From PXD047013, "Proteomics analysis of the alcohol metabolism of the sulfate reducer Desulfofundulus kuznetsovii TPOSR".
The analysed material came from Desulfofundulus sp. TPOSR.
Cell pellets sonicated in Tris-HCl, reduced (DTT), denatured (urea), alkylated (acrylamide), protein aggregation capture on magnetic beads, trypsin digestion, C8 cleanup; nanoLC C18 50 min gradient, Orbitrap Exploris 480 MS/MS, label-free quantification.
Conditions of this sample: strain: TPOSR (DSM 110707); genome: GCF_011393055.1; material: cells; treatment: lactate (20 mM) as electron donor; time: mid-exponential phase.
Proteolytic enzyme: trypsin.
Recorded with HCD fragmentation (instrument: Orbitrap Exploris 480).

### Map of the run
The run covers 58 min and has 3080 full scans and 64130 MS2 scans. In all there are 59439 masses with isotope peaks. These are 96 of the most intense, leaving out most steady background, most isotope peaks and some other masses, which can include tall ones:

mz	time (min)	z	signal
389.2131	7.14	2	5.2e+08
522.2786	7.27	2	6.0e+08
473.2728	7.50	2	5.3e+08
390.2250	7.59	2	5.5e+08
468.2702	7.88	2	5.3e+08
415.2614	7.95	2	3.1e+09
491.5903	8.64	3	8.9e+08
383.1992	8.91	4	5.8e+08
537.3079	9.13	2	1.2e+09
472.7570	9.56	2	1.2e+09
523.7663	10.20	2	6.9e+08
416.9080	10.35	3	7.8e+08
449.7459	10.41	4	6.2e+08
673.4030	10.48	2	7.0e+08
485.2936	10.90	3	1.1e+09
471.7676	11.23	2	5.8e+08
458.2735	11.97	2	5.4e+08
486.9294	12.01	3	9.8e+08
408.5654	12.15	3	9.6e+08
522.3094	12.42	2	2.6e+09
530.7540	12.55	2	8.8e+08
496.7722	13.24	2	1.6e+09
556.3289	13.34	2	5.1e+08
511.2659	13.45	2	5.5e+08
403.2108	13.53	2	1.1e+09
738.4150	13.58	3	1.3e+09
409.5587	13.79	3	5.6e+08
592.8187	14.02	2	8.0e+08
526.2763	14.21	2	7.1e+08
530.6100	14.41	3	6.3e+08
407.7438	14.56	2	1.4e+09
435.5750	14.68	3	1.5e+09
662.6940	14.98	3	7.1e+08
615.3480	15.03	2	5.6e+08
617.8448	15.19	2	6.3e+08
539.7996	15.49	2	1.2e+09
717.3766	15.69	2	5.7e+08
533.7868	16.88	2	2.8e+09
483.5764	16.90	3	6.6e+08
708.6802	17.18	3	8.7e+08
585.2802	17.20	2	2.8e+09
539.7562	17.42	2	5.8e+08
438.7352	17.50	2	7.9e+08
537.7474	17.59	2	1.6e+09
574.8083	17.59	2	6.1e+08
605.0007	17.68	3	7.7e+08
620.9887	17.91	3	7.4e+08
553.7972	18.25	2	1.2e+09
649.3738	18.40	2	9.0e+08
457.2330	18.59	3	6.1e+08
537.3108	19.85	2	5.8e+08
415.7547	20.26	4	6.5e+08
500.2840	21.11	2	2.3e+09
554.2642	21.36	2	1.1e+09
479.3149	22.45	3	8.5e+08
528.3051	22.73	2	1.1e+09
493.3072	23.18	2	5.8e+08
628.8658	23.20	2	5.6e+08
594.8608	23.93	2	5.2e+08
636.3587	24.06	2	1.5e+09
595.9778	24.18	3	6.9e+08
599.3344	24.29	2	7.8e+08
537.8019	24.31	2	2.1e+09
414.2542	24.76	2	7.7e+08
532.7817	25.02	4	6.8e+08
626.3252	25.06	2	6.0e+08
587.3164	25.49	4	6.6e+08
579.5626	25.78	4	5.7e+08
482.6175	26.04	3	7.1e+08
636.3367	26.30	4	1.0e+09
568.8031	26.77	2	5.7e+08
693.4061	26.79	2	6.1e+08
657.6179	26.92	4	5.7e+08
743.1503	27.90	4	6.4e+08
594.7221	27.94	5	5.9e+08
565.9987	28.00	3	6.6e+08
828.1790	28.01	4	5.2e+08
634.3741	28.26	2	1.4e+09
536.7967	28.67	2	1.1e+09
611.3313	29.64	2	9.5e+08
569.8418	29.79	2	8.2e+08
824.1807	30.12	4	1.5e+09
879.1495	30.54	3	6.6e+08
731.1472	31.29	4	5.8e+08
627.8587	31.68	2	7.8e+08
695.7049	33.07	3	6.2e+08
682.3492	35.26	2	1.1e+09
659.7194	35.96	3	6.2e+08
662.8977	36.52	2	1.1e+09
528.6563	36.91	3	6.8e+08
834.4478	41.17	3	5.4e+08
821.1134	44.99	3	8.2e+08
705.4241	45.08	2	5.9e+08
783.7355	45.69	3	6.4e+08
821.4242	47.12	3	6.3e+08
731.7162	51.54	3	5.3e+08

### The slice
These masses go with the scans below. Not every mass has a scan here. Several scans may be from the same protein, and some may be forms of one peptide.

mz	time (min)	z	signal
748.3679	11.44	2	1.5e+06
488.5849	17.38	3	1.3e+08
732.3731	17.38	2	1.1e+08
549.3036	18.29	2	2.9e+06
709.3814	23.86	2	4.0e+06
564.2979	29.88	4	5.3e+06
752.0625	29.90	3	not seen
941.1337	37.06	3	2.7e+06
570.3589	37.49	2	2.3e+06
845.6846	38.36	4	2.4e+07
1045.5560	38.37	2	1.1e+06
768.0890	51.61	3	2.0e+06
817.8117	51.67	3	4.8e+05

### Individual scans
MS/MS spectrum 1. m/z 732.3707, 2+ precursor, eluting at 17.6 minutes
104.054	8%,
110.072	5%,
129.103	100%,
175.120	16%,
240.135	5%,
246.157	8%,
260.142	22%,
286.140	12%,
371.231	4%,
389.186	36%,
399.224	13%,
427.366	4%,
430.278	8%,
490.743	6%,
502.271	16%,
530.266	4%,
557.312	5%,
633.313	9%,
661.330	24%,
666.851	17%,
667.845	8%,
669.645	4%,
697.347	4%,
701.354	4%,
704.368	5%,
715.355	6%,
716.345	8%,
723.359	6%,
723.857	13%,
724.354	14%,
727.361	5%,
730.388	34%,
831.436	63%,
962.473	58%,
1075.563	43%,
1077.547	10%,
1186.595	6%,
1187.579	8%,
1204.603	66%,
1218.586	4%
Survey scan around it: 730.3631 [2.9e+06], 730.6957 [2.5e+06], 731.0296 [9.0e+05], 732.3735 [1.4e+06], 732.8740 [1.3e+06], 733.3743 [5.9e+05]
Sequence: MKELMTGNEAIAR - 0.99
Fragment assignments: y1 = 175.12; y2 = 246.16; y4 = 430.28; y7 = 730.39; y8 = 831.44; y9 = 962.47; y10 = 1075.56; y11 = 1204.60; y12^2 = 666.85; b2 = 260.14; b3 = 389.19; b4 = 502.27; b5 = 633.31; b11 = 1218.59; y11-H2O = 1186.60; y11-NH3 = 1187.58; b6-H2O = 716.35; prec-H2O^2 = 723.36; prec-NH3^2 = 723.86; internal KEL = 371.23; M immonium = 104.05; prec-NH3^2 13C = 724.35

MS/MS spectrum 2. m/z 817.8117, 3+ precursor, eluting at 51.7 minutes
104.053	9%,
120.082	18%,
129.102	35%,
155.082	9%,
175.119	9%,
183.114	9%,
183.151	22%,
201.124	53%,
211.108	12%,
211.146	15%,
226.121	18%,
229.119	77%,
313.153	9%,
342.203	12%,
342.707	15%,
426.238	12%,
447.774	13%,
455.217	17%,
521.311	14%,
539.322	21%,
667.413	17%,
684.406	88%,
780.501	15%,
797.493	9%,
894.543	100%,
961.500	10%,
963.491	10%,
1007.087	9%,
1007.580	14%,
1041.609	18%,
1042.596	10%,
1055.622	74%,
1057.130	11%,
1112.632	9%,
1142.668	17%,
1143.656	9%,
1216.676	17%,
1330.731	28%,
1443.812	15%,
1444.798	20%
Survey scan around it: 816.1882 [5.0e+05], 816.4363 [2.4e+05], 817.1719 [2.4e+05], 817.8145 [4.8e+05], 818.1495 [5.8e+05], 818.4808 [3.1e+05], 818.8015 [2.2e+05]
Sequence: EVLPGASILKLGMTFPLPQ(deam)GLIR - 0.90
Fragment assignments: y1 = 175.12; y6 = 684.41; y6^2 = 342.71; y7 = 797.49; y8 = 894.54; y8^2 = 447.77; y9 = 1041.61; y9^2 = 521.31; y10 = 1142.67; y12 = 1330.73; y13 = 1443.81; y19^2 = 1007.09; y20^2 = 1055.62; b2 = 229.12; b3 = 342.20; b2-H2O = 211.11; a2 = 201.12; internal PG = 155.08; internal LP-CO = 183.15; internal LP = 211.15; internal PGA = 226.12; internal PGAS = 313.15; internal PGASI = 426.24; internal PGASIL = 539.32; M immonium = 104.05; F immonium = 120.08; y19^2 13C = 1007.58

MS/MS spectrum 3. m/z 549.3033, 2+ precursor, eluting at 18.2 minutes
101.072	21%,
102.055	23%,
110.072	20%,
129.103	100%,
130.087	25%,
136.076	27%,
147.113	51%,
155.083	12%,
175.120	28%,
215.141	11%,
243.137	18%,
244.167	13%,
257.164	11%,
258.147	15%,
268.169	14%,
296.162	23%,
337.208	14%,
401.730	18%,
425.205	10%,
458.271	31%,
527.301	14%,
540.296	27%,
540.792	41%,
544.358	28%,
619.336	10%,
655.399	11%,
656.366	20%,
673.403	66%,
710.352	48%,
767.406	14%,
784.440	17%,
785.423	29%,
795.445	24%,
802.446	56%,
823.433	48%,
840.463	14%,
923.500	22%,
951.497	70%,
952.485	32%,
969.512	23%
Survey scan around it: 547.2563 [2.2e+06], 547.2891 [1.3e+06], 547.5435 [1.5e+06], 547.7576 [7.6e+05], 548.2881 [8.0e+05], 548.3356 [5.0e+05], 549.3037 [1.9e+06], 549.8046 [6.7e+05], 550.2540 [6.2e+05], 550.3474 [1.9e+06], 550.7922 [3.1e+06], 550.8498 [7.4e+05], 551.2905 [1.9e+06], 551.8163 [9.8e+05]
Sequence: (pyro)-QALEERLQK - 0.99
Fragment assignments: y1 = 147.11; y4 = 544.36; y5 = 673.40; y5^2 = 337.21; y6 = 802.45; y6^2 = 401.73; y7^2 = 458.27; b3 = 296.16; b4 = 425.21; b6 = 710.35; b7 = 823.43; b8 = 951.50; y1-H2O = 129.10; y1-NH3 = 130.09; y2-H2O = 257.16; y2-NH3 = 258.15; y5-H2O = 655.40; y5-NH3 = 656.37; y6-H2O = 784.44; y6-NH3 = 785.42; a2 = 155.08; a3 = 268.17; a7 = 795.45; a8 = 923.50; prec-H2O^2 = 540.30; prec-NH3^2 = 540.79; internal LE-CO = 215.14; internal LE = 243.14; Q immonium = 101.07; E immonium = 102.06

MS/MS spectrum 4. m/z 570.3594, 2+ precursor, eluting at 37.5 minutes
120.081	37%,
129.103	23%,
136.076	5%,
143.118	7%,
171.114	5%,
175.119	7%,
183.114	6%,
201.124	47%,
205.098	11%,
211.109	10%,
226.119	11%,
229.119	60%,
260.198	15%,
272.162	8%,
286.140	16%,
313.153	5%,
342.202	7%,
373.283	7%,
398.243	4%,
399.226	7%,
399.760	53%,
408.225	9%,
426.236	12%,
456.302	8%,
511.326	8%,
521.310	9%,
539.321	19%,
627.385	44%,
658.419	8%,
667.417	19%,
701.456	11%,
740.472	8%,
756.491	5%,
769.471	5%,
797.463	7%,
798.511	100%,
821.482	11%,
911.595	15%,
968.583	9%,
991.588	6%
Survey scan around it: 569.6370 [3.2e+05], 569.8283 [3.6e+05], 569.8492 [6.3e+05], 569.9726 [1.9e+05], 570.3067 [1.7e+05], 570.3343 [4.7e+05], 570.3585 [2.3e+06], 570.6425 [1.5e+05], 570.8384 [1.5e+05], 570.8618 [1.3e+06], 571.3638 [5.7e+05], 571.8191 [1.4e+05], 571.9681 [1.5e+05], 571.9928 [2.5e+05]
Against scan 2, the neutral mass is about 1311.71 Da lighter. Shared peaks include scan 2's b2 and b3. Moved by the same mass, divided by the ion's charge: that scan's y20^2 to 399.76 (y8^2 here).
Sequence: EVLPGASILKL - 0.99
Fragment assignments: y2 = 260.20; y3 = 373.28; y7 = 701.46; y8 = 798.51; y8^2 = 399.76; y9 = 911.60; y9^2 = 456.30; b2 = 229.12; b3 = 342.20; b2-H2O = 211.11; b10-NH3 = 991.59; a2 = 201.12; internal PGA = 226.12; internal ASI = 272.16; internal PGAS = 313.15; internal PGASI = 426.24; internal PGASIL = 539.32

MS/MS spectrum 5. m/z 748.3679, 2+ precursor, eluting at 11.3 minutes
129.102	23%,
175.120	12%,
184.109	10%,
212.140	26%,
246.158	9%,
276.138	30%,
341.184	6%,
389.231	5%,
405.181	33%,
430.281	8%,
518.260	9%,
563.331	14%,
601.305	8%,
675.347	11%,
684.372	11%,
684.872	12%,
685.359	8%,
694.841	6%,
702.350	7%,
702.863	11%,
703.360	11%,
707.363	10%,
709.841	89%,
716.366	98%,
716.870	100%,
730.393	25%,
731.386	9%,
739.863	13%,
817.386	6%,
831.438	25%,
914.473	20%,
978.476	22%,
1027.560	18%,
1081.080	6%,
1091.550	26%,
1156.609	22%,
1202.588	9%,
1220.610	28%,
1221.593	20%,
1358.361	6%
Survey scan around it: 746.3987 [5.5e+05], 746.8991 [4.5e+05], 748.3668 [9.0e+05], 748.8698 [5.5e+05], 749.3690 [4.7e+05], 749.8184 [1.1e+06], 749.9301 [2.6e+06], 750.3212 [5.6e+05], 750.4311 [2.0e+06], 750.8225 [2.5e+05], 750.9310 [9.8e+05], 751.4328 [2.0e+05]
Against scan 1, the neutral mass is about 31.99 Da heavier. Shared peaks include scan 1's y1, y2, y4, y7 and y8.
Sequence: M(ox)KELM(ox)TGNEAIAR - 0.99
Fragment assignments: y1 = 175.12; y2 = 246.16; y4 = 430.28; y7 = 730.39; y8 = 831.44; y9 = 978.48; y10 = 1091.55; y11 = 1220.61; b2 = 276.14; b3 = 405.18; b4 = 518.26; y9-CH4SO = 914.47; y10-CH4SO = 1027.56; y11-CH4SO = 1156.61; y11-H2O = 1202.59; b2-CH4SO = 212.14; b3-CH4SO = 341.18; b5-CH4SO = 601.31; b6-CH4SO = 702.35; prec-NH3^2 = 739.86

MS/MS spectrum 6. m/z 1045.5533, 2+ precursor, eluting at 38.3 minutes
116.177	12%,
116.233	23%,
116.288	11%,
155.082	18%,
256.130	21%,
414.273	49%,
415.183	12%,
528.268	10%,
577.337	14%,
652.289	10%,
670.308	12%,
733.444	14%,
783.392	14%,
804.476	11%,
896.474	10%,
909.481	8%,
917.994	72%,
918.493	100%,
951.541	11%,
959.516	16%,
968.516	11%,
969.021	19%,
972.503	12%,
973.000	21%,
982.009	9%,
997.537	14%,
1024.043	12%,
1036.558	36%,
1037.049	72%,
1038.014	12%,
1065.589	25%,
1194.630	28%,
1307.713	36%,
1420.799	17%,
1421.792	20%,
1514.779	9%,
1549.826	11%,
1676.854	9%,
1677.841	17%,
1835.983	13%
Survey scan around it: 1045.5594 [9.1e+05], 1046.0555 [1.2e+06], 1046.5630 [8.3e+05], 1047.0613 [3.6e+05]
Sequence: PGTPSTEILENFARYPGIK - 0.99
Fragment assignments: y4 = 414.27; y5 = 577.34; y6 = 733.44; y7 = 804.48; y8 = 951.54; y9 = 1065.59; y10 = 1194.63; y11 = 1307.71; y12 = 1420.80; y16^2 = 917.99; y17^2 = 968.52; b2 = 155.08; b3 = 256.13; b7 = 670.31; b8 = 783.39; b9 = 896.47; b18^2 = 972.50; y16-NH3^2 = 909.48; y17-H2O^2 = 959.52; prec-H2O^2 = 1036.56; prec-NH3^2 = 1037.05; internal PSTE = 415.18; internal PSTEI = 528.27; y16^2 13C = 918.49; y17^2 13C = 969.02; b18^2 13C = 973.00; y12 13C = 1421.79

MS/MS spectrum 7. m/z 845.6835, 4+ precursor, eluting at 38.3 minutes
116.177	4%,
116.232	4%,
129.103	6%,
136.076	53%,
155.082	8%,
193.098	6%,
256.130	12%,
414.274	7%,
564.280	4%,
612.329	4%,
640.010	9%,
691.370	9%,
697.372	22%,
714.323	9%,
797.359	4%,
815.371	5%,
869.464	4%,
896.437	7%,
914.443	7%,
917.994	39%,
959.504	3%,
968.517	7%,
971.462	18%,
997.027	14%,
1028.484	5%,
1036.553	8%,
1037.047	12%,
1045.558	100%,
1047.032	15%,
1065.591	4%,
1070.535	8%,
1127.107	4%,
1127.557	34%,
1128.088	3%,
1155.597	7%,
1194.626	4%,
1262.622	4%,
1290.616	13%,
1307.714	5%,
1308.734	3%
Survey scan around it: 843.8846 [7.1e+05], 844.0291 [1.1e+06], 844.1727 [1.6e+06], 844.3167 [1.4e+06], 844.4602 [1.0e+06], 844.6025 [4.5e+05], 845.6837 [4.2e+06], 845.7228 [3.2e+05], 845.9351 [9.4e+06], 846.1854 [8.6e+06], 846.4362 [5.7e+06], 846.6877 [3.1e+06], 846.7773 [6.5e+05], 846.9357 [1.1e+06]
Relative to scan 6, the neutral mass is about 1289.61 Da heavier. The two peak together, so the shorter may have broken off the longer in the ion source. Shared peaks include that scan's y4, y9, y10, y11, y16^2 and y17^2.
Sequence: GAYEHGVTVGVGYPGTPSTEILENFARYPGIK - 0.90
Fragment assignments: y4 = 414.27; y9 = 1065.59; y10 = 1194.63; y11 = 1307.71; y15^2 = 869.46; y16^2 = 917.99; y16^3 = 612.33; y17^2 = 968.52; y18^2 = 997.03; y19^2 = 1045.56; y19^3 = 697.37; y21^2 = 1155.60; b7 = 714.32; b8 = 815.37; b9 = 914.44; b10 = 971.46; b11 = 1070.54; b12 = 1127.56; b12^2 = 564.28; b13 = 1290.62; y1-H2O = 129.10; y17-H2O^2 = 959.50; y19-H2O^2 = 1036.55; y19-NH3^2 = 1037.05; b8-H2O = 797.36; b9-H2O = 896.44; a13 = 1262.62; internal PG = 155.08; internal PGT = 256.13; Y immonium = 136.08

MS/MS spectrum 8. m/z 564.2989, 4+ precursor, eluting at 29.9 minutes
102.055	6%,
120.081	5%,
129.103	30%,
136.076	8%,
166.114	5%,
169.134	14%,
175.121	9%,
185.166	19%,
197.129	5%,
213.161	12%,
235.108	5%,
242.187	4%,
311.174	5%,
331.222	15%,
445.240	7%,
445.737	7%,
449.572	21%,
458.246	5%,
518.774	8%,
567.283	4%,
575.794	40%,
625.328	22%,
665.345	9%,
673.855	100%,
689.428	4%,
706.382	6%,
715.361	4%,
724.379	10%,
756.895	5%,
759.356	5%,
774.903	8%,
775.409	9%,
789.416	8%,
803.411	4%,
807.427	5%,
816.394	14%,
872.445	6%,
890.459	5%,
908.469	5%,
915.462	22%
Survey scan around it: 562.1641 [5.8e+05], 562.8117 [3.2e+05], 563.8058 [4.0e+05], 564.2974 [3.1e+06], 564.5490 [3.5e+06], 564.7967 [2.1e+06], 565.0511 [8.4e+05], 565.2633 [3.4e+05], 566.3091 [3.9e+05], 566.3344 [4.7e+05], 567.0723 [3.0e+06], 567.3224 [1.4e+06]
Sequence: LKAYTETTPVNFISWGDRR - 0.98
Fragment assignments: y1 = 175.12; y2 = 331.22; y2^2 = 166.11; y7^2 = 445.24; y8^2 = 518.77; y9^2 = 575.79; y10^2 = 625.33; y11^2 = 673.86; y11^3 = 449.57; y12^2 = 724.38; y13^2 = 774.90; b2 = 242.19; b6 = 706.38; b7 = 807.43; b8 = 908.47; y6-NH3 = 759.36; y7-NH3 = 872.45; y9-NH3^2 = 567.28; y11-NH3^2 = 665.35; b7-H2O = 789.42; b8-H2O = 890.46; b8-H2O^2 = 445.74; internal PV-CO = 169.13; internal PV = 197.13; internal AY = 235.11; internal PVN = 311.17; E immonium = 102.06; F immonium = 120.08; Y immonium = 136.08; y13^2 13C = 775.41

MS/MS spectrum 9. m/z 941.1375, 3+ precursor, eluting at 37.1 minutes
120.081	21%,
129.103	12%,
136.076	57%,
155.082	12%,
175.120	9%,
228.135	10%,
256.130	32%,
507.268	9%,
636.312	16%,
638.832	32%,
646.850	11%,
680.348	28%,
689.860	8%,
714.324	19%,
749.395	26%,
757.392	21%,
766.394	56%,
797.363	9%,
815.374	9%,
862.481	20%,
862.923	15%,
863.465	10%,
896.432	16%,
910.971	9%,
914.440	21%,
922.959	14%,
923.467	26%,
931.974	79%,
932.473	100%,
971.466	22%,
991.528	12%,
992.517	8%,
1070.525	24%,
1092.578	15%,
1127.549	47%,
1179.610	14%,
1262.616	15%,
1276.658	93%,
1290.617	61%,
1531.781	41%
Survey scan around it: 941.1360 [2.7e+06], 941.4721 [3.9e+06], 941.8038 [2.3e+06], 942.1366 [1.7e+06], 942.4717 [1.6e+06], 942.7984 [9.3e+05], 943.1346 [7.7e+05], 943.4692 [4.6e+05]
Relative to scan 7, the neutral mass is about 558.31 Da lighter. The peaks in common include scan 7's b7, b8, b9, b10, b11, b12 and b13. Moved by the same mass, divided by the ion's charge: that scan's y9 to 507.27 (y4 here), y10 to 636.31 (y5 here), y11 to 749.40 (y6 here), y16^2 to 638.83 (y11^2 here), y19^2 to 766.39 (y14^2 here).
Sequence: GAYEHGVTVGVGYPGTPSTEILENFAR - 0.99
Fragment assignments: y1 = 175.12; y4 = 507.27; y5 = 636.31; y6 = 749.40; y7 = 862.48; y8 = 991.53; y9 = 1092.58; y10 = 1179.61; y11 = 1276.66; y11^2 = 638.83; y14 = 1531.78; y14^2 = 766.39; b7 = 714.32; b8 = 815.37; b9 = 914.44; b10 = 971.47; b11 = 1070.53; b12 = 1127.55; b13 = 1290.62; y12-H2O^2 = 680.35; y14-H2O^2 = 757.39; b8-H2O = 797.36; b9-H2O = 896.43; a13 = 1262.62; internal PG = 155.08; internal PGT = 256.13; F immonium = 120.08; Y immonium = 136.08

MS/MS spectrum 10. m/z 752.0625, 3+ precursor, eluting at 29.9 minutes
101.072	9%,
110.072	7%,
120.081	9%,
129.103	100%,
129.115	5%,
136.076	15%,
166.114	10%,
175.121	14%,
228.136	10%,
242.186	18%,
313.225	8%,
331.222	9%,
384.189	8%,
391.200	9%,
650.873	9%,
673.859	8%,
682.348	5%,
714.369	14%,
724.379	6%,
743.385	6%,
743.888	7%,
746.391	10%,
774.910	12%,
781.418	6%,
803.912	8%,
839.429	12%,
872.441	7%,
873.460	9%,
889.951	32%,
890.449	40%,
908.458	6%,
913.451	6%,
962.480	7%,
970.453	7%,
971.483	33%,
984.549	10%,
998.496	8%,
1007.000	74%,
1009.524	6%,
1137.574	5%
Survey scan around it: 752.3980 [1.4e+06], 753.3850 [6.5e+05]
Same neutral mass as scan 8, at another charge and at about the same time. Shared peaks include scan 8's b2, y1, y2, y2^2, y11^2, y12^2 and y13^2.
Sequence: LKAYTETTPVNFISWGDRR - 0.99
Fragment assignments: y1 = 175.12; y2 = 331.22; y2^2 = 166.11; y11^2 = 673.86; y12^2 = 724.38; y13^2 = 774.91; y14^2 = 839.43; y15^2 = 889.95; y16^2 = 971.48; y17^2 = 1007.00; y18^3 = 714.37; b2 = 242.19; b3 = 313.23; b17^2 = 962.48; y7-NH3 = 872.44; y17-NH3^2 = 998.50; prec-NH3^3 = 746.39; F immonium = 120.08; R immonium = 129.12; Y immonium = 136.08; y15^2 13C = 890.45

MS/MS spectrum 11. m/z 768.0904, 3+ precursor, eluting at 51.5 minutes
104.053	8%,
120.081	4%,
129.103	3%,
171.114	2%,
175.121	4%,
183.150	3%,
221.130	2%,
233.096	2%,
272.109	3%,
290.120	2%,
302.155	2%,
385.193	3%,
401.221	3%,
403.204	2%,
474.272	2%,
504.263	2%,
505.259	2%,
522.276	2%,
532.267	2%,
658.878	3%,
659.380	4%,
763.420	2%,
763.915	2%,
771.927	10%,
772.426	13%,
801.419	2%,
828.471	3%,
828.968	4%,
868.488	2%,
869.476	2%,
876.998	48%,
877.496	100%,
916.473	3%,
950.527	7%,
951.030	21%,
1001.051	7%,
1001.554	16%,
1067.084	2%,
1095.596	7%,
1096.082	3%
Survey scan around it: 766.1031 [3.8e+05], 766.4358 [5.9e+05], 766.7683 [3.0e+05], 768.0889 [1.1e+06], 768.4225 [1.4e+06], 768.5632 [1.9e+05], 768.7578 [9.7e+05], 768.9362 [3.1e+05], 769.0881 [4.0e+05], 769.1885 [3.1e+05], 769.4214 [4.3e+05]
Sequence: LGMTFPLPQ(deam)GLIRQFAAGVER - 0.55 or LGMTFPLPQGLIRQ(deam)FAAGVER - 0.30
The site of the modification is ambiguous.
Fragment assignments (best match): y1 = 175.12; y12^2 = 658.88; y14^2 = 771.93; y15^2 = 828.47; y16^2 = 877.00; y18^2 = 1001.05; b2 = 171.11; b3 = 302.16; b4 = 403.20; b18^2 = 950.53; y14-NH3^2 = 763.42; y16-NH3^2 = 868.49; b4-H2O = 385.19; b5-H2O = 532.27; internal GMT-H2O = 272.11; internal GMT = 290.12; M immonium = 104.05; F immonium = 120.08; y12^2 13C = 659.38; y14-NH3^2 13C = 763.92; y14^2 13C = 772.43; y15^2 13C = 828.97; y16^2 13C = 877.50; y18^2 13C = 1001.55

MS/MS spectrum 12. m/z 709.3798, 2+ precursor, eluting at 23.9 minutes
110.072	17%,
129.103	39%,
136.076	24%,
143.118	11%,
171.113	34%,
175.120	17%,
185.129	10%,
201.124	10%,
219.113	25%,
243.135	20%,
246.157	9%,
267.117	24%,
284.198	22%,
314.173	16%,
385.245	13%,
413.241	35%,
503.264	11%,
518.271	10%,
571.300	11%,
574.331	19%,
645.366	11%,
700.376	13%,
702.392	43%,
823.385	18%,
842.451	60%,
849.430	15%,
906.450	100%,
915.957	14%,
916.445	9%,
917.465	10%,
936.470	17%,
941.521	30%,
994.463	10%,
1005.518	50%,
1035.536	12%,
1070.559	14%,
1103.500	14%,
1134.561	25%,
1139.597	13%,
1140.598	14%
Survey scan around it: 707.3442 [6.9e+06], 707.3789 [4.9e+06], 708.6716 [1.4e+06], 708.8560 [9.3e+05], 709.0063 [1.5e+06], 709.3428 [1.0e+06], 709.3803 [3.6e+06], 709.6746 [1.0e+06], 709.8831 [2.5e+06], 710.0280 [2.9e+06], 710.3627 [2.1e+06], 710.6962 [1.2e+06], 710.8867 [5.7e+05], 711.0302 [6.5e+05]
Sequence: VALEVGM(ox)GASLAGAR - 0.99
Fragment assignments: y1 = 175.12; y2 = 246.16; y6 = 574.33; y7 = 645.37; y8 = 702.39; y9 = 849.43; y10 = 906.45; y11 = 1005.52; y11^2 = 503.26; y12 = 1134.56; b2 = 171.11; b3 = 284.20; b4 = 413.24; y10-CH4SO = 842.45; y11-CH4SO = 941.52; y12-CH4SO = 1070.56; a2 = 143.12; a4 = 385.25; prec-H2O^2 = 700.38; internal AL = 185.13; internal SL = 201.12; internal LE = 243.14; internal ALE = 314.17

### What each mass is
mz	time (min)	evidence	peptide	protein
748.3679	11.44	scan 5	M(ox)KELM(ox)TGNEAIAR	Indolepyruvate oxidoreductase subunit IorA (A0A1M6KAT7)
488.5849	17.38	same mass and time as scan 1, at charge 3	MKELMTGNEAIAR	Indolepyruvate oxidoreductase subunit IorA (A0A1M6KAT7)
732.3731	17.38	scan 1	MKELMTGNEAIAR	Indolepyruvate oxidoreductase subunit IorA (A0A1M6KAT7)
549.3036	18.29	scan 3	(pyro)-QALEERLQK	Indolepyruvate oxidoreductase subunit IorA (A0A1M6KAT7)
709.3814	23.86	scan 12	VALEVGM(ox)GASLAGAR	Indolepyruvate oxidoreductase subunit IorA (A0A1M6KAT7)
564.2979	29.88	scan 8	LKAYTETTPVNFISWGDRR	Indolepyruvate oxidoreductase subunit IorA (A0A1M6KAT7)
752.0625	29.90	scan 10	LKAYTETTPVNFISWGDRR	Indolepyruvate oxidoreductase subunit IorA (A0A1M6KAT7)
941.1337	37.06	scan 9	GAYEHGVTVGVGYPGTPSTEILENFAR	Indolepyruvate oxidoreductase subunit IorA (A0A1M6KAT7)
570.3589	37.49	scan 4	EVLPGASILKL	Indolepyruvate oxidoreductase subunit IorA (A0A1M6KAT7)
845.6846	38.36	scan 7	GAYEHGVTVGVGYPGTPSTEILENFARYPGIK	Indolepyruvate oxidoreductase subunit IorA (A0A1M6KAT7)
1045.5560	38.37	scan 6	PGTPSTEILENFARYPGIK	Indolepyruvate oxidoreductase subunit IorA (A0A1M6KAT7)
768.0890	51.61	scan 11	LGMTFPLPQ(deam)GLIRQFAAGVER (site uncertain)	Indolepyruvate oxidoreductase subunit IorA (A0A1M6KAT7)
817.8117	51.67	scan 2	EVLPGASILKLGMTFPLPQ(deam)GLIR	Indolepyruvate oxidoreductase subunit IorA (A0A1M6KAT7)

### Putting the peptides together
- Scans 1, 2, 3, 4, 5, 6, 7, 8, 9, 10, 11 and 12: 10 peptides of Indolepyruvate oxidoreductase subunit IorA (SAMN02745219_02830, A0A1M6KAT7, Desulfofundulus thermosubterraneus). These scans cover residues 1-45, 54-68, 201-228 and 243-273 of its 597 residues.